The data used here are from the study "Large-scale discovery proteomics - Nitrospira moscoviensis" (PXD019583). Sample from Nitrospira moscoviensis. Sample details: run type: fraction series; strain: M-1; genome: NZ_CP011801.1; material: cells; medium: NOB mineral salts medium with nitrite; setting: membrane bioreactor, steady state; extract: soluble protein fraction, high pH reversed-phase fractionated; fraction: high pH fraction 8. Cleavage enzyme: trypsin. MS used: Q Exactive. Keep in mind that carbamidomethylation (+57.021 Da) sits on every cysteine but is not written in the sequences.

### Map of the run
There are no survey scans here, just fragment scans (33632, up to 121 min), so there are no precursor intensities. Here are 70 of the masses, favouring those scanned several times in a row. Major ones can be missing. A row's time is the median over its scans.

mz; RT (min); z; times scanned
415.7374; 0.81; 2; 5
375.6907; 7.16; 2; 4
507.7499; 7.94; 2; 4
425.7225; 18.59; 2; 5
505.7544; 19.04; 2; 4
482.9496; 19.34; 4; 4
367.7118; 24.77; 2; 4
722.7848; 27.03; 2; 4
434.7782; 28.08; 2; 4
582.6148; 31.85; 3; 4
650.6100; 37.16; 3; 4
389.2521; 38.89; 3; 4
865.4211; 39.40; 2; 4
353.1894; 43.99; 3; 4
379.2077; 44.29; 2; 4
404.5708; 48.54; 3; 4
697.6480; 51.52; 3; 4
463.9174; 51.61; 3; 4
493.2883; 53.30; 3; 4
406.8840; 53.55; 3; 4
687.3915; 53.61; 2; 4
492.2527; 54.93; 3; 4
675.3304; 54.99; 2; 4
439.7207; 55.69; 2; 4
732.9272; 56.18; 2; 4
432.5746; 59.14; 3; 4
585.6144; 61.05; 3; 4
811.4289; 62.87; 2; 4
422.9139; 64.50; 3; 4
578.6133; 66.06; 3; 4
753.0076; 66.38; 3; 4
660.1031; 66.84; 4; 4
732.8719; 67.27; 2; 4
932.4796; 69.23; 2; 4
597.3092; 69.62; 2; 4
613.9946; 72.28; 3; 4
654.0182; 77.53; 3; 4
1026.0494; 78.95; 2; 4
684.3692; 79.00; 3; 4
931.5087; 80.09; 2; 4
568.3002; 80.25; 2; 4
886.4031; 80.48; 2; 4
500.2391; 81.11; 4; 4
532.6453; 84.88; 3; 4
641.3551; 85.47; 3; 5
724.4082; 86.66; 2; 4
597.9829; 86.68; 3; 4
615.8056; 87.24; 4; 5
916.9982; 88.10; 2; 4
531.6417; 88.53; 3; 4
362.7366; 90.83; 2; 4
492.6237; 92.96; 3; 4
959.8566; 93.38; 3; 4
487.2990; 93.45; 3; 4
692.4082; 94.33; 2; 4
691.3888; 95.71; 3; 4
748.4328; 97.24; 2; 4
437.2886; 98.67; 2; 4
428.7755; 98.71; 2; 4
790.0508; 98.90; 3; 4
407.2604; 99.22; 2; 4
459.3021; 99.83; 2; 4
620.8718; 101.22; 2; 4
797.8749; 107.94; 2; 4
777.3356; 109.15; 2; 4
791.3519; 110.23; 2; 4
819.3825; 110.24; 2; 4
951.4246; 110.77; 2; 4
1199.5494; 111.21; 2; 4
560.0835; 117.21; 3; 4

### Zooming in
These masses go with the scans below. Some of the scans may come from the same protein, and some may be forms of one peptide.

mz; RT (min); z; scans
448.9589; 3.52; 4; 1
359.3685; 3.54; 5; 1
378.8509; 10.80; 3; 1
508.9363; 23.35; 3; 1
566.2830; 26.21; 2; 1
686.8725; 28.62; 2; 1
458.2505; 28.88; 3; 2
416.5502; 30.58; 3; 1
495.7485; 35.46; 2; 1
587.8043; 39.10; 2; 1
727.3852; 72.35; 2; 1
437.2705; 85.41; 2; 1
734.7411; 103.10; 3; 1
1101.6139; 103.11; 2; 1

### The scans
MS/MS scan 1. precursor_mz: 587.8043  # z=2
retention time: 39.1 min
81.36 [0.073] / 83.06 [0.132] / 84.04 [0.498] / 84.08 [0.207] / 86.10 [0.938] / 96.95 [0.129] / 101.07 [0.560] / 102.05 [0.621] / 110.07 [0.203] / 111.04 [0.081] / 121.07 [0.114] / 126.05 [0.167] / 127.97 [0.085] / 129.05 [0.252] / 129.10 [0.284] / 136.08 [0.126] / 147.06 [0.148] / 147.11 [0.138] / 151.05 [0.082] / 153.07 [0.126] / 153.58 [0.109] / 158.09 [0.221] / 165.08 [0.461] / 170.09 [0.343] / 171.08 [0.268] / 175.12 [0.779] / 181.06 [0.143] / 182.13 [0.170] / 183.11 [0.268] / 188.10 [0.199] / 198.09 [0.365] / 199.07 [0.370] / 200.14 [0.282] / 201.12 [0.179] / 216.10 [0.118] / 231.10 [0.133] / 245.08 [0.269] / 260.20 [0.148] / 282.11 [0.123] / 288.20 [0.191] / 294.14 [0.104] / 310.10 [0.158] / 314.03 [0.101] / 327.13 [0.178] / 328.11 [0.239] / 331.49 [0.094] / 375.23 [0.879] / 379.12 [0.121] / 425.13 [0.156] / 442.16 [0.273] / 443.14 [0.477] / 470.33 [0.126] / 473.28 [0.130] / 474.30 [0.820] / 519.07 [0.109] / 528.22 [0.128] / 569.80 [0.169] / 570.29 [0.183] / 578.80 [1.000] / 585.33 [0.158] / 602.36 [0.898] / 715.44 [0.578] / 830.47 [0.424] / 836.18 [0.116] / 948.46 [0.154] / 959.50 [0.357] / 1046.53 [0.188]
Annotation:
84.04 immonium E-H2O
86.10 immonium L/I
101.07 a1
102.05 immonium E
158.09 y1-NH3
175.12 y1
183.11 internal-SL-H2O
188.10 a2
198.09 b2-H2O
199.07 b2-NH3
201.12 internal-SL
216.10 b2
245.08 internal-ED
288.20 y2
327.13 b3-H2O
328.11 b3-NH3
375.23 y3
442.16 b4-H2O
443.14 b4-NH3
474.30 y4
578.80 parent-H2O^2
585.33 y5-NH3
602.36 y5
715.44 y6
830.47 y7
1046.53 y9
Best match: QSEDLQVSLR (0.99)
Protein: Periplasmic heavy metal sensor (NITMOv2_3763, A0A0K2GH25)

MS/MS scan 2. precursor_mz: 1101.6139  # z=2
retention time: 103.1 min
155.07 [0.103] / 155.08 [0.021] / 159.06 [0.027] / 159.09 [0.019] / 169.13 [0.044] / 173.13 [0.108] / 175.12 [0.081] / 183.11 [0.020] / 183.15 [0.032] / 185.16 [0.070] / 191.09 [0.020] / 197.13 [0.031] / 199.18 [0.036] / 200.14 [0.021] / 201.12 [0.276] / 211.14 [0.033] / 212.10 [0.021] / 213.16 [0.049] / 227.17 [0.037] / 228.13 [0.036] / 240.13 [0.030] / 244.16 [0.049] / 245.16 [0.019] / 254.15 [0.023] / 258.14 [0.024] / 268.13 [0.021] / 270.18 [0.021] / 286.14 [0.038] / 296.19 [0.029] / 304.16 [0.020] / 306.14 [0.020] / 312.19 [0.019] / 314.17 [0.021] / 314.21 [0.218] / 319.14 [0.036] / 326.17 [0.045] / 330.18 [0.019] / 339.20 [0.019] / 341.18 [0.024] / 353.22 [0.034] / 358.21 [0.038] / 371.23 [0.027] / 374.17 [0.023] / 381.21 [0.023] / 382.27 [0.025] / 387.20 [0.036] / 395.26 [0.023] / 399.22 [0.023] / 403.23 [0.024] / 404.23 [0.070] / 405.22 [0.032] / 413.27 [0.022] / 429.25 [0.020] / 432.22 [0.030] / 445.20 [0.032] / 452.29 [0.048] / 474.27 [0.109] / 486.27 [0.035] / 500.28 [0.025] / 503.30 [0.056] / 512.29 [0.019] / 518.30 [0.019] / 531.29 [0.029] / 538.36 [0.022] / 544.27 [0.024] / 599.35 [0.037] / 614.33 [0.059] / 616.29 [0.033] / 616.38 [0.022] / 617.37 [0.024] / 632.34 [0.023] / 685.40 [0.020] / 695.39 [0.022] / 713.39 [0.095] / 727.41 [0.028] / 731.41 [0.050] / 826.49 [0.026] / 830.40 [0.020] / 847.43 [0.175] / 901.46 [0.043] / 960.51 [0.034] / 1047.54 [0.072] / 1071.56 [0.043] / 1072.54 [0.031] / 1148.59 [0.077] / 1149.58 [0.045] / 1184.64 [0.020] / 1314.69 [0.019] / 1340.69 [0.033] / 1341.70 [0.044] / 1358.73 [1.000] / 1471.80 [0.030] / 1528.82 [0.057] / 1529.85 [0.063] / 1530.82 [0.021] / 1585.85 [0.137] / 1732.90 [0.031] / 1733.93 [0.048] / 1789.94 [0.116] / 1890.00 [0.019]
Annotation:
173.13 a2
175.12 y1
183.11 b2-H2O
183.15 internal-IP-CO
185.16 internal-VL-CO
201.12 b2
211.14 internal-IP
213.16 internal-VL
228.13 internal-GGI
270.18 internal-LVG
296.19 b3-H2O
304.16 y2
312.19 internal-PLT
314.21 b3
319.14 internal-GFGG
374.17 internal-PFE
395.26 b4-H2O
399.22 internal-PLTS
403.23 y3
413.27 b4
445.20 internal-PFEA
452.29 b5-H2O
474.27 y4
544.27 internal-PFEAV
599.35 b6-H2O
713.39 b8-H2O
731.41 b8
830.40 y7-NH3
847.43 y7
960.51 y8
1047.54 y9
1148.59 y10
1341.70 y12-NH3
1358.73 y12
1471.80 y13
1528.82 y14
1585.85 y15
1789.94 y17
Best match: TVLVGFGGIPLTSLPFEAVER (0.90)
Protein: Glycosyl transferase family 28 C-terminal domain-containing protein (NITMOv2_2449, A0A0K2GE32)

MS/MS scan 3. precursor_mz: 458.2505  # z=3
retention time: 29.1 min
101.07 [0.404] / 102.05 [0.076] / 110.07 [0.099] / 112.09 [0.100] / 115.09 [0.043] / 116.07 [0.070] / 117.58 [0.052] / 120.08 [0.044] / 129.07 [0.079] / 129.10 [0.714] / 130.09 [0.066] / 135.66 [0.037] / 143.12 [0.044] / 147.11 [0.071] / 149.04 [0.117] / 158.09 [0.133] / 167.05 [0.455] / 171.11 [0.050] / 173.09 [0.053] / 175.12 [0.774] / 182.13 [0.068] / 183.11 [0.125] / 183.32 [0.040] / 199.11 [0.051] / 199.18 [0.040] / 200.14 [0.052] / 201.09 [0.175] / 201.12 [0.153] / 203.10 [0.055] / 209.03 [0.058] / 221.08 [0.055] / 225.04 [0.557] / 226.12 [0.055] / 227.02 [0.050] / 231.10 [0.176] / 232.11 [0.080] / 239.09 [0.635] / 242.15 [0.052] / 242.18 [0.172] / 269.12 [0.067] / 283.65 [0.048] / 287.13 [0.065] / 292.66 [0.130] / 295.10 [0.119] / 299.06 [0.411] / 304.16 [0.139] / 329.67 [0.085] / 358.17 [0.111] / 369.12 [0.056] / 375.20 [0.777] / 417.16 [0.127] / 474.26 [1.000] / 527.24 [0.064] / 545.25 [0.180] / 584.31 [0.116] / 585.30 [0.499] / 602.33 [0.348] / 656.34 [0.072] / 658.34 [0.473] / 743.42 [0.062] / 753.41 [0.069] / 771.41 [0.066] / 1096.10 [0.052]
Annotation:
101.07 immonium Q
102.05 immonium E
112.09 immonium R-NH3
143.12 internal-VA-CO
158.09 y1-NH3
171.11 internal-VA
173.09 internal-EA-CO
175.12 y1
201.09 internal-EA
203.10 internal-TE-CO
231.10 internal-TE
242.15 internal-IQ
242.18 b2
287.13 y2-NH3
292.66 y5-H2O^2
304.16 y2
329.67 b6^2
358.17 y3-NH3
375.20 y3
417.16 internal-TEAD
474.26 y4
584.31 y5-H2O
585.30 y5-NH3
602.33 y5
658.34 b6
743.42 a7
753.41 b7-H2O
771.41 b7
Best match: IKTEADIQVAER (0.98)
Protein: Periplasmic heavy metal sensor (NITMOv2_3763, A0A0K2GH25)

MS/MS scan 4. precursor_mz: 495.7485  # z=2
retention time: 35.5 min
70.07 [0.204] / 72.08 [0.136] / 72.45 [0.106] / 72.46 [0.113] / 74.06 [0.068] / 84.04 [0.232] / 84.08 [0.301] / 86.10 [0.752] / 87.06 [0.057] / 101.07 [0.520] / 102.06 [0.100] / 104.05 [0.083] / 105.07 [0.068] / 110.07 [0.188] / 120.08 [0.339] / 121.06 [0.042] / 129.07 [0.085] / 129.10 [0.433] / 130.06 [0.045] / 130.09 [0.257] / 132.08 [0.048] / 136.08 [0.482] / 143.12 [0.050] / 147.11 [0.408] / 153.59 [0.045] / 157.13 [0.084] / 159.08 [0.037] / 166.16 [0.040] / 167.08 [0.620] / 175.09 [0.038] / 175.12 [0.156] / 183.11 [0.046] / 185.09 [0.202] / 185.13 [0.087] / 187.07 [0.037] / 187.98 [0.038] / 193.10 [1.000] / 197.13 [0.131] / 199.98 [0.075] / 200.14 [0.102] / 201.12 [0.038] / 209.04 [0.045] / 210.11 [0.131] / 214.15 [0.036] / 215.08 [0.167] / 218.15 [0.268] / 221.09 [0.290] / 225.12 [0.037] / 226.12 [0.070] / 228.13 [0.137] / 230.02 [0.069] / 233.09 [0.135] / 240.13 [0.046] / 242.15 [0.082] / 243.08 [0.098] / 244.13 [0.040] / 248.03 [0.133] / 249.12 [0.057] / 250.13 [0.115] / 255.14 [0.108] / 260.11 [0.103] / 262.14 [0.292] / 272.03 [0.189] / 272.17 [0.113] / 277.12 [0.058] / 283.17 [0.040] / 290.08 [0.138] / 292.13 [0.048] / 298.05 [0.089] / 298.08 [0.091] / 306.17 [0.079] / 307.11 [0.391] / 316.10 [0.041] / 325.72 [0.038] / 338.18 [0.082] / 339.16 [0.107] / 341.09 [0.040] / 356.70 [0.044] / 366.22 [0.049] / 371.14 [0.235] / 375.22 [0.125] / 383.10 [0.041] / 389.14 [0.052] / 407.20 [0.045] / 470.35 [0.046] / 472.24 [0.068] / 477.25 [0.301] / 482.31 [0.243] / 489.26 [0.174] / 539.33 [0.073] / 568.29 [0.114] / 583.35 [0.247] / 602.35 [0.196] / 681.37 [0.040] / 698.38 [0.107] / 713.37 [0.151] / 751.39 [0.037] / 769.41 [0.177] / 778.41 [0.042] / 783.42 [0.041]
Annotation:
84.04 immonium E-H2O
84.08 immonium K-NH3
86.10 immonium L/I
87.06 immonium N
101.07 immonium Q
102.06 a1
104.05 immonium M
129.10 y1-H2O
130.09 y1-NH3
147.11 y1
233.09 a2
243.08 b2-H2O
244.13 y2-H2O
262.14 y2
356.70 y6-H2O^2
371.14 b3-H2O
375.22 y3
389.14 b3
472.24 y4-NH3
489.26 y4
602.35 y5
713.37 y6-NH3
Best match: EMQLNLDK (0.99)
Protein: Periplasmic heavy metal sensor (NITMOv2_3763, A0A0K2GH25)
Looks chimeric with: GYADTPLPR, 2+, precursor 495.25. Ions: y1 175.12, b2 221.09, y2 272.17, b3 292.13, y4 482.31, y5 583.35, y6 698.38, y7 769.41

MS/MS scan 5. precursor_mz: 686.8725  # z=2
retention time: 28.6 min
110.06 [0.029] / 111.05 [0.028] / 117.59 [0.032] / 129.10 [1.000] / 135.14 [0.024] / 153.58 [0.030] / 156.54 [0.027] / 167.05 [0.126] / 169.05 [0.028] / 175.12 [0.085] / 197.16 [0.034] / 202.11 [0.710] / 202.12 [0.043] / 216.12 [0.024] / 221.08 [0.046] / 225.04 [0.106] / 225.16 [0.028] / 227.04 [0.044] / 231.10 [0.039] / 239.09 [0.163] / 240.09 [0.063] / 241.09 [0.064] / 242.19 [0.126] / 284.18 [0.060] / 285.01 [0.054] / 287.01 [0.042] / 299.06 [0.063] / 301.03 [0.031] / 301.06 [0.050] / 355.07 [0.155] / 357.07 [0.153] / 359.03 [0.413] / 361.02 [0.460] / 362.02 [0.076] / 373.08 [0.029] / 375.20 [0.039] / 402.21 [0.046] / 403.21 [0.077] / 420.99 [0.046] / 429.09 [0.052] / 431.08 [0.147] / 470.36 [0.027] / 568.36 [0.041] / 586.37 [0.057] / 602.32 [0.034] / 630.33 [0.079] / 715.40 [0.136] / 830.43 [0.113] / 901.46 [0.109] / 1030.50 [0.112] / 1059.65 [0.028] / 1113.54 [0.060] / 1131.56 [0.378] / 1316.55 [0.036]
The same neutral mass as scan 3, at another charge and at about the same time. Shared peaks include that scan's b2, y1, y3 and y5.
Annotation:
175.12 y1
225.16 b2-NH3
242.19 b2
375.20 y3
602.32 y5
630.33 y11^2
715.40 y6
830.43 y7
901.46 y8
1030.50 y9
1113.54 y10-H2O
1131.56 y10
Best match: IKTEADIQVAER (0.99)
Protein: Periplasmic heavy metal sensor (NITMOv2_3763, A0A0K2GH25)

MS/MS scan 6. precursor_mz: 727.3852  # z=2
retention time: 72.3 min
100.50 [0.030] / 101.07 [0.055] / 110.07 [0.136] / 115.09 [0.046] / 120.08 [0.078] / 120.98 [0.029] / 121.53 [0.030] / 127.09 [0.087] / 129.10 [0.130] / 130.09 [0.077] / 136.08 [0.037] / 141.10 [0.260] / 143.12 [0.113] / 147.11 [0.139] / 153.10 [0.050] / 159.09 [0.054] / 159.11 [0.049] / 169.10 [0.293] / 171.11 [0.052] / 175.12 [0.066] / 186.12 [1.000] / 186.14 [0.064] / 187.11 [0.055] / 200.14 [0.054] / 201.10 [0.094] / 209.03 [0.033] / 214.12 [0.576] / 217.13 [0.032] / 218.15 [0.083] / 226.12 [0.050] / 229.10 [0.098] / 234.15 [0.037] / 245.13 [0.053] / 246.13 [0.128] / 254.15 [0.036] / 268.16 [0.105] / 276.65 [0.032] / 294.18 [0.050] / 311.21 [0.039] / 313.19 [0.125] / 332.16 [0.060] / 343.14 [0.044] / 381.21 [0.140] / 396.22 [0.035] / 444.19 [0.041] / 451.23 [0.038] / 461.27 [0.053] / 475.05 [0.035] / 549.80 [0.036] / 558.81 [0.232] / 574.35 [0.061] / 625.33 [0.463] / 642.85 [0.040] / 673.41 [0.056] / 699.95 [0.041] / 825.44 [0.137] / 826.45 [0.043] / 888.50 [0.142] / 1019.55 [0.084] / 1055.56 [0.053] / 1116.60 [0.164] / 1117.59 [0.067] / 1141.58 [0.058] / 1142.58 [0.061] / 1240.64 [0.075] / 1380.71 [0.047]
Annotation:
101.07 immonium Q
120.08 immonium F
129.10 y1-H2O
130.09 y1-NH3
147.11 y1
159.11 internal-VS-CO
169.10 internal-VS-H2O
186.12 a2
187.11 internal-VS
214.12 b2
217.13 internal-PF-CO
245.13 internal-PF
294.18 y2
313.19 b3
332.16 internal-PFS
381.21 y3
625.33 y5
1141.58 y10
1142.58 b11-H2O
1240.64 y11
Best match: NVVSTQSLPFSFK (0.99)
Protein: Glycosyl transferase family 28 C-terminal domain-containing protein (NITMOv2_2449, A0A0K2GE32)
Looks chimeric with: GLPAPMNTVLTAAAK, 2+, precursor 727.90. Ions: b2 171.11, y2 218.15, b3 268.16, y5 461.27, y6 574.35, y10 1019.55, y11 1116.60

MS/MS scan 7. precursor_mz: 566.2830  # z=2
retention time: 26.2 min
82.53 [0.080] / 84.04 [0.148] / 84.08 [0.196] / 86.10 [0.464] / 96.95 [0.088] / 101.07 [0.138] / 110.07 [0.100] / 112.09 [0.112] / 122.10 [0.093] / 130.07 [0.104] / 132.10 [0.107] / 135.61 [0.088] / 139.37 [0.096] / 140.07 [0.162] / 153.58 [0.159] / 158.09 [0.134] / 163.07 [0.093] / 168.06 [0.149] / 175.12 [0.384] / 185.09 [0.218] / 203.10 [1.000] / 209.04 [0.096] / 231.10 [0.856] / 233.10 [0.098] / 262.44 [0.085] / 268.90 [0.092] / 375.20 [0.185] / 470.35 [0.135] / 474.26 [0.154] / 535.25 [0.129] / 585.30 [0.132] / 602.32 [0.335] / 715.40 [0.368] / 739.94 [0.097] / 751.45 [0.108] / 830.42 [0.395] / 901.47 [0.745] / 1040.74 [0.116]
Relative to scan 3, this peptide measures about 241.18 Da lighter. The peaks in common include that scan's y1, y3, y4 and y5.
Annotation:
84.04 immonium E-H2O
86.10 immonium L/I
101.07 immonium Q
112.09 immonium R-NH3
158.09 y1-NH3
175.12 y1
203.10 a2
231.10 b2
375.20 y3
474.26 y4
585.30 y5-NH3
602.32 y5
715.40 y6
901.47 y8
Best match: TEADIQVAER (0.99)
Protein: Periplasmic heavy metal sensor (NITMOv2_3763, A0A0K2GH25)

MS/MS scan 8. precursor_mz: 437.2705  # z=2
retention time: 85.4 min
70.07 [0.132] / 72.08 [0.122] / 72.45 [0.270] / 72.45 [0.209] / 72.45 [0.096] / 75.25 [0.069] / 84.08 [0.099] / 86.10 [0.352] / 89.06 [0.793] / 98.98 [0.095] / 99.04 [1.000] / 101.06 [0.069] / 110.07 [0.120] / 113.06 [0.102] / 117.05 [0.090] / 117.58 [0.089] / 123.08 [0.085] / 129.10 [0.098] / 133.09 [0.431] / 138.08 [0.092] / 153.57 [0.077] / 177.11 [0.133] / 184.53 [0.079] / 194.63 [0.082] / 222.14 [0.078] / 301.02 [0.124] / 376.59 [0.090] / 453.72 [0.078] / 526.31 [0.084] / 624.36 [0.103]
Annotation: no assignments
Best match: unknown

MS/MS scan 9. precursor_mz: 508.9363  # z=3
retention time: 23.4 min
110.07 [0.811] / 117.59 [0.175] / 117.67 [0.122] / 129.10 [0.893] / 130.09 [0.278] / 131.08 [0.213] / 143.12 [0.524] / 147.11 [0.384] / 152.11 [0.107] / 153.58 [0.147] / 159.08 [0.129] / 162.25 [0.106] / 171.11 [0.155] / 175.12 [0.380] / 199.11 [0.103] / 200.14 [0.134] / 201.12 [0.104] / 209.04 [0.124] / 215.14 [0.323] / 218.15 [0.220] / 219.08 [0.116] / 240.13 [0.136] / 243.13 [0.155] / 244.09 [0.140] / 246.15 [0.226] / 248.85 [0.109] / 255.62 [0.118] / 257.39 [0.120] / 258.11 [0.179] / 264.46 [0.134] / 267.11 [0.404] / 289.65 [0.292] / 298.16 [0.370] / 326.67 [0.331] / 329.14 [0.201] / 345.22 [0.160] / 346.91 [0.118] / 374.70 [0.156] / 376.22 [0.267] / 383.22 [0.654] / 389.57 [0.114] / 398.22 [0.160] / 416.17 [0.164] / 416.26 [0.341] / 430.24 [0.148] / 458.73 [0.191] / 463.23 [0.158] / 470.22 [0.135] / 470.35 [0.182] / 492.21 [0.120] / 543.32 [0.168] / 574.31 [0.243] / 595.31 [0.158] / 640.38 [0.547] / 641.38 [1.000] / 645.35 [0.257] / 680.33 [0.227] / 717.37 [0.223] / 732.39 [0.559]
Annotation:
110.07 immonium H
129.10 y1-H2O
130.09 y1-NH3
147.11 y1
200.14 y2-H2O
201.12 y2-NH3
218.15 y2
255.62 b4^2
267.11 b2
329.14 internal-AEQ
416.17 internal-SAEQ
492.21 b4-H2O
574.31 y5
645.35 y6
680.33 b6
732.39 y7
Best match: HEKDIGLSAEQVAK (0.99)
Protein: Periplasmic heavy metal sensor (NITMOv2_3763, A0A0K2GH25)

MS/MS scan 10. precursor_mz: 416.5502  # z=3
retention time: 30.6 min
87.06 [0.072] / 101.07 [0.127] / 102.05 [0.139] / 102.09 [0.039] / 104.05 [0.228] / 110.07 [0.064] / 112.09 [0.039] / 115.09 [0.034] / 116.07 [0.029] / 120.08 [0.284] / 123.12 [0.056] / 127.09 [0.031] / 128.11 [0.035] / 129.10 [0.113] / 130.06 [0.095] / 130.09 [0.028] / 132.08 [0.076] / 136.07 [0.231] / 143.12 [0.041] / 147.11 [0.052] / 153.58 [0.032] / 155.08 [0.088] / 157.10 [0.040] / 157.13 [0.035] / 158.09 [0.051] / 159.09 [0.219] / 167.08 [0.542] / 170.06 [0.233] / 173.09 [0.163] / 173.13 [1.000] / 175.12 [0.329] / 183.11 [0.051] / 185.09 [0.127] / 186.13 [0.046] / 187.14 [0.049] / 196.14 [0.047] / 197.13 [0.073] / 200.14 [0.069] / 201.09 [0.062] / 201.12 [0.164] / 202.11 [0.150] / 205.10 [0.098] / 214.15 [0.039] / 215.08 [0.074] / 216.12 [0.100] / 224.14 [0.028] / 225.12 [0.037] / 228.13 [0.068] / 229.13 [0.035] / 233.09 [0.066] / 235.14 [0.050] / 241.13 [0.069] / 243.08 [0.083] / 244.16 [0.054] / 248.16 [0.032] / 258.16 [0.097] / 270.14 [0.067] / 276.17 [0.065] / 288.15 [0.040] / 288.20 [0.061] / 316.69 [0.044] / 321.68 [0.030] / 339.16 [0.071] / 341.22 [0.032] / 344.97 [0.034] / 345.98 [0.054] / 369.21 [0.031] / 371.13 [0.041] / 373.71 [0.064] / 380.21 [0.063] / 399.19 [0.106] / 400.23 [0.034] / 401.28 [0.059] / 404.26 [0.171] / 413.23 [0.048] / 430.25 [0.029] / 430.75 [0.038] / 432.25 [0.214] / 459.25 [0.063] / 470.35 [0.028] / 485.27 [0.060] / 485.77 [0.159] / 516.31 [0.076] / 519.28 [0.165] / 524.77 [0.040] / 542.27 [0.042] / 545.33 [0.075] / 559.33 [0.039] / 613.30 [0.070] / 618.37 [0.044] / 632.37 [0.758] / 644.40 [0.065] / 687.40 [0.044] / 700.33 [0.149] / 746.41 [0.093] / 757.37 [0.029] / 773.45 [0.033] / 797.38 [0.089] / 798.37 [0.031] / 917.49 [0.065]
Compared with scan 4, the neutral mass is about 257.15 Da heavier. Moved by the same mass: scan 4's y1 to 404.26 (y3 here), y2 to 519.28 (y4 here), y3 to 632.37 (y5 here), y4 to 746.41 (y6 here).
Annotation:
87.06 immonium N
101.07 immonium Q
102.05 a1
104.05 immonium M
112.09 immonium R-NH3
158.09 y1-NH3
175.12 y1
233.09 a2
243.08 b2-H2O
276.17 y2
316.69 y5^2
341.22 internal-LNL
371.13 b3-H2O
373.71 y6^2
404.26 y3
430.25 y7^2
485.27 y8-H2O^2
485.77 y8-NH3^2
519.28 y4
632.37 y5
746.41 y6
Best match: EMQLNLDKTR (0.99)
Protein: Periplasmic heavy metal sensor (NITMOv2_3763, A0A0K2GH25)

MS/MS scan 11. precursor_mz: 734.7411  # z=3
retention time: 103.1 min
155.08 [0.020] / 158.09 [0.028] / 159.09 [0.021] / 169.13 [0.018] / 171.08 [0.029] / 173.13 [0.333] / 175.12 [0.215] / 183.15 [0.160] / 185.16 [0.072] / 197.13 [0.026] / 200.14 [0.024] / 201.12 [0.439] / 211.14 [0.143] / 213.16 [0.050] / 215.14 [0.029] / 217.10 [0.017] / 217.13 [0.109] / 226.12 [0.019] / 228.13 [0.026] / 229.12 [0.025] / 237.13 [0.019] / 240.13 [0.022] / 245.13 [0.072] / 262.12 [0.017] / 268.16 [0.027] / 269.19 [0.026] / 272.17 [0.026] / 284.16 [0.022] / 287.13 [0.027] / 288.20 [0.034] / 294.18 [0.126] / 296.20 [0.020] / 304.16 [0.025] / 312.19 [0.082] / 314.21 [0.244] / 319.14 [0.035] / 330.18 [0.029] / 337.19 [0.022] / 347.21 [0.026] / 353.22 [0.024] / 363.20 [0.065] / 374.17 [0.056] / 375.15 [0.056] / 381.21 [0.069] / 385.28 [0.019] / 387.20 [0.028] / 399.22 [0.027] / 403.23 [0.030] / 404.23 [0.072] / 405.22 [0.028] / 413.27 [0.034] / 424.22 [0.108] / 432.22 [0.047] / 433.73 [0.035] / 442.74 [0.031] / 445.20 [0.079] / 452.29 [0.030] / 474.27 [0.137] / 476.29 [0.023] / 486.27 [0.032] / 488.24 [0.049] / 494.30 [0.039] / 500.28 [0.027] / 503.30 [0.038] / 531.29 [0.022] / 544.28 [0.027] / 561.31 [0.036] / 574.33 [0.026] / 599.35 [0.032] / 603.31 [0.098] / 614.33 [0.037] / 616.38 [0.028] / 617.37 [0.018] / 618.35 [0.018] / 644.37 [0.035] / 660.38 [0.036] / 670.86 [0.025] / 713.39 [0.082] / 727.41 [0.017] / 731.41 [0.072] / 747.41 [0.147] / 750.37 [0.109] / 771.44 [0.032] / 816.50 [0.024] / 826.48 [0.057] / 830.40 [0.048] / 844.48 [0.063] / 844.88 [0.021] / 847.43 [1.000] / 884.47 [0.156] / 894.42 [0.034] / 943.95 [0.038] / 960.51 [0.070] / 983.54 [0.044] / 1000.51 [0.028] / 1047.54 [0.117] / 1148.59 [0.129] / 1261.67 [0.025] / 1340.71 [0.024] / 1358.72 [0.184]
The same neutral mass as scan 2, at another charge and at about the same time. Recurring here: scan 2's y2, y3, y4, y7, y8, y9, y10 and y12.
Annotation:
158.09 y1-NH3
173.13 a2
175.12 y1
183.15 internal-IP-CO
185.16 internal-VL-CO
197.13 internal-LT-H2O
201.12 b2
211.14 internal-IP
213.16 internal-VL
215.14 internal-LT
217.13 internal-PF-CO
228.13 internal-GGI
229.12 internal-VE
245.13 internal-PF
262.12 internal-GFG
268.16 internal-GIP
287.13 y2-NH3
294.18 internal-PLT-H2O
296.20 b3-H2O
304.16 y2
312.19 internal-PLT
314.21 b3
319.14 internal-GFGG
374.17 internal-PFE
385.28 a4
399.22 internal-PLTS
403.23 y3
413.27 b4
424.22 y7^2
445.20 internal-PFEA
452.29 b5-H2O
474.27 y4
544.28 internal-PFEAV
599.35 b6-H2O
603.31 y5
617.37 b6
670.86 y12-H2O^2
713.39 b8-H2O
727.41 y13-H2O^2
731.41 b8
750.37 y6
816.50 a9
826.48 b9-H2O
830.40 y7-NH3
844.48 b9
847.43 y7
960.51 y8
1047.54 y9
1148.59 y10
1261.67 y11
1340.71 y12-H2O
1358.72 y12
Best match: TVLVGFGGIPLTSLPFEAVER (0.99)
Protein: Glycosyl transferase family 28 C-terminal domain-containing protein (NITMOv2_2449, A0A0K2GE32)

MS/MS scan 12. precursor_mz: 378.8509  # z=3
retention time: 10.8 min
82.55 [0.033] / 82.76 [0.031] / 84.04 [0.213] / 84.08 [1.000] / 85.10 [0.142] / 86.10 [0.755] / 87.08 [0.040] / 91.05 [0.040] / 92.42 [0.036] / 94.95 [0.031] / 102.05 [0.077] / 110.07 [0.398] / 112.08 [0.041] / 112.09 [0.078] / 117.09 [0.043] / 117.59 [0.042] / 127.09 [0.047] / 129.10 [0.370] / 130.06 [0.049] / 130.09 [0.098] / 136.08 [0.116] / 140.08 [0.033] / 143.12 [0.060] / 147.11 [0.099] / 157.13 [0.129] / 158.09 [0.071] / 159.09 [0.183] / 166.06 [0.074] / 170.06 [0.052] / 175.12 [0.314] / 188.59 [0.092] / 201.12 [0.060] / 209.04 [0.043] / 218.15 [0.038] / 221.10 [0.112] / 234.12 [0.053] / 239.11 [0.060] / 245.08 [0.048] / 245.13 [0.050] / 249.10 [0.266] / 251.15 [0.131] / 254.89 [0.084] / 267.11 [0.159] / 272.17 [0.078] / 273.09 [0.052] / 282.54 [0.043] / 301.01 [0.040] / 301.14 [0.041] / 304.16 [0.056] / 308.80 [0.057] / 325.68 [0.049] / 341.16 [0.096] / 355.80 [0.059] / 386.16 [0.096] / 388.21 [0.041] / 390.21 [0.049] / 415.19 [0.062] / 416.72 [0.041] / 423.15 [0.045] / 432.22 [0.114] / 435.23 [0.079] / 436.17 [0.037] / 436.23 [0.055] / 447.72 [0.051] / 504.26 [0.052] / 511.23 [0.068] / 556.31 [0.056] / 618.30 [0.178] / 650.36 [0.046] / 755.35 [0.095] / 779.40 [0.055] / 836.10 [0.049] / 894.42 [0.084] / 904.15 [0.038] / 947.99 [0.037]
Annotation:
84.04 immonium E-H2O
86.10 immonium L/I
102.05 immonium E
110.07 immonium H
112.09 immonium R-NH3
158.09 y1-NH3
159.09 immonium W
175.12 y1
251.15 b2
301.14 y4-NH3^2
304.16 y2
341.16 y7^3
415.19 y3-NH3
432.22 y3
511.23 y7^2
618.30 y4
Best match: LHEHWQER (0.99)
Protein: Glycosyl transferase family 28 C-terminal domain-containing protein (NITMOv2_2449, A0A0K2GE32)

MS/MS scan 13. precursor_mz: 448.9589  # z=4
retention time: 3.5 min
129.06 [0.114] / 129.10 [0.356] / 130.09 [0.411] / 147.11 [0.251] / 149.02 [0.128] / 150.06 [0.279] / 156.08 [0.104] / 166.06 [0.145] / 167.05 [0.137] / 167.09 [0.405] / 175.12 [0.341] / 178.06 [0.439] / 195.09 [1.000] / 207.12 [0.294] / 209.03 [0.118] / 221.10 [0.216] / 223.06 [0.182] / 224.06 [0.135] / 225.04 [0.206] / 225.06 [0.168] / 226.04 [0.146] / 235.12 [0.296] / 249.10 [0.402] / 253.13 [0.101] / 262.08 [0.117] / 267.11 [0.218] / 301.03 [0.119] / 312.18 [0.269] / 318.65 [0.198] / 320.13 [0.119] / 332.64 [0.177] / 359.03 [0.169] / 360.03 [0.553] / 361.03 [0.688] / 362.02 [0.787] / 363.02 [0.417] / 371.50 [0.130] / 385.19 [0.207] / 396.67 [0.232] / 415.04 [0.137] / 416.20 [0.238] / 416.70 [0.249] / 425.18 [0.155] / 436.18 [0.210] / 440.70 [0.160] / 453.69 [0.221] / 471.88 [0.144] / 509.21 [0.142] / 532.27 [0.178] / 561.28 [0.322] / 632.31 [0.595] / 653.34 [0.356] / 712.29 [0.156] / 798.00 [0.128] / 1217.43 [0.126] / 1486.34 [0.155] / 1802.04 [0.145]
Annotation:
129.10 y1-H2O
130.09 y1-NH3
147.11 y1
167.09 a2
195.09 b2
332.64 b7^2
396.67 b9^2
453.69 b10^2
509.21 b6-H2O
653.34 y6
Best match: GHGTSSHGANPHGTNPHK (0.90)
Protein: Periplasmic heavy metal sensor (NITMOv2_3763, A0A0K2GH25)

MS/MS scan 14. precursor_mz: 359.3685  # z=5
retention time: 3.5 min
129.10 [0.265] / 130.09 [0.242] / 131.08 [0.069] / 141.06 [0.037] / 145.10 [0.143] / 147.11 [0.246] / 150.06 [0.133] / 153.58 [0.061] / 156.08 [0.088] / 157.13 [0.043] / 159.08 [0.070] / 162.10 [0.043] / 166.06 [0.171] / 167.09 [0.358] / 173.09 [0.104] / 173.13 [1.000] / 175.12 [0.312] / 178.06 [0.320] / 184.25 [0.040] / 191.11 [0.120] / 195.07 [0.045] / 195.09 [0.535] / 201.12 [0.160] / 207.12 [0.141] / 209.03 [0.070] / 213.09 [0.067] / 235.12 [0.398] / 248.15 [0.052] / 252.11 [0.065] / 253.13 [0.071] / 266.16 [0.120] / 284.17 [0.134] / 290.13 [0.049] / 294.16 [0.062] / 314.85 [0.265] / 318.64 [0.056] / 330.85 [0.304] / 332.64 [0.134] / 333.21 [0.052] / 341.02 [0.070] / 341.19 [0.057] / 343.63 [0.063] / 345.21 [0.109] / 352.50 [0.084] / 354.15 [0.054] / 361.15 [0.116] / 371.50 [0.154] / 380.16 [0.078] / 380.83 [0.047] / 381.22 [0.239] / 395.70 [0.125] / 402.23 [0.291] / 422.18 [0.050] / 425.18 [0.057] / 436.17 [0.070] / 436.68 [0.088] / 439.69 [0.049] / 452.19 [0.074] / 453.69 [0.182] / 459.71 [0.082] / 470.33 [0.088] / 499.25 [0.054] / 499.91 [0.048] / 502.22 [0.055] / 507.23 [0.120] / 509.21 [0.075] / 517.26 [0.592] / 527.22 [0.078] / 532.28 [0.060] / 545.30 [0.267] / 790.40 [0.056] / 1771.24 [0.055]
Same neutral mass as scan 13, at another charge and at about the same time. Recurring here: scan 13's b2, b7^2, b10^2 and y1.
Annotation:
129.10 y1-H2O
130.09 y1-NH3
147.11 y1
167.09 a2
191.11 y3^2
195.09 b2
252.11 b3
266.16 y2-H2O
284.17 y2
332.64 b7^2
361.15 b8^2
380.16 internal-HGAN
380.83 b12^3
381.22 y3
395.70 y7^2
422.18 b5-H2O
453.69 b10^2
502.22 b11^2
507.23 internal-PHGTN
509.21 b6-H2O
527.22 b6
Best match: GHGTSSHGANPHGTNPHK (0.99)
Protein: Periplasmic heavy metal sensor (NITMOv2_3763, A0A0K2GH25)

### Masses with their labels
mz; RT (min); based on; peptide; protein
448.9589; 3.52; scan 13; GHGTSSHGANPHGTNPHK; Periplasmic heavy metal sensor (A0A0K2GH25)
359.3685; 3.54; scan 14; GHGTSSHGANPHGTNPHK; Periplasmic heavy metal sensor (A0A0K2GH25)
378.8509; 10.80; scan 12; LHEHWQER; Glycosyl transferase family 28 C-terminal domain-containing protein (A0A0K2GE32)
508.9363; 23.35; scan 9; HEKDIGLSAEQVAK; Periplasmic heavy metal sensor (A0A0K2GH25)
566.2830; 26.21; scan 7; TEADIQVAER; Periplasmic heavy metal sensor (A0A0K2GH25)
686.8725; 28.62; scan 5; IKTEADIQVAER; Periplasmic heavy metal sensor (A0A0K2GH25)
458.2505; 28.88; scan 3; IKTEADIQVAER; Periplasmic heavy metal sensor (A0A0K2GH25)
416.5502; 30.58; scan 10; EMQLNLDKTR; Periplasmic heavy metal sensor (A0A0K2GH25)
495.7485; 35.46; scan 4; EMQLNLDK; Periplasmic heavy metal sensor (A0A0K2GH25)
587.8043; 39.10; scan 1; QSEDLQVSLR; Periplasmic heavy metal sensor (A0A0K2GH25)
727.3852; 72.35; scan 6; NVVSTQSLPFSFK; Glycosyl transferase family 28 C-terminal domain-containing protein (A0A0K2GE32)
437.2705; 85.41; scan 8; no label; -
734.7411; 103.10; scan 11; TVLVGFGGIPLTSLPFEAVER; Glycosyl transferase family 28 C-terminal domain-containing protein (A0A0K2GE32)
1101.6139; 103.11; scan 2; TVLVGFGGIPLTSLPFEAVER; Glycosyl transferase family 28 C-terminal domain-containing protein (A0A0K2GE32)

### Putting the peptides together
- Scans 1, 3, 4, 5, 7, 9, 10, 13 and 14: 7 peptides of Periplasmic heavy metal sensor (NITMOv2_3763, A0A0K2GH25). These scans cover residues 68-81, 84-105, 127-136 and 177-194 of its 210 residues.
- Scans 2, 6, 11 and 12: 3 peptides of Glycosyl transferase family 28 C-terminal domain-containing protein (NITMOv2_2449, A0A0K2GE32). These scans cover residues 85-92, 211-231 and 249-261 of its 362 residues.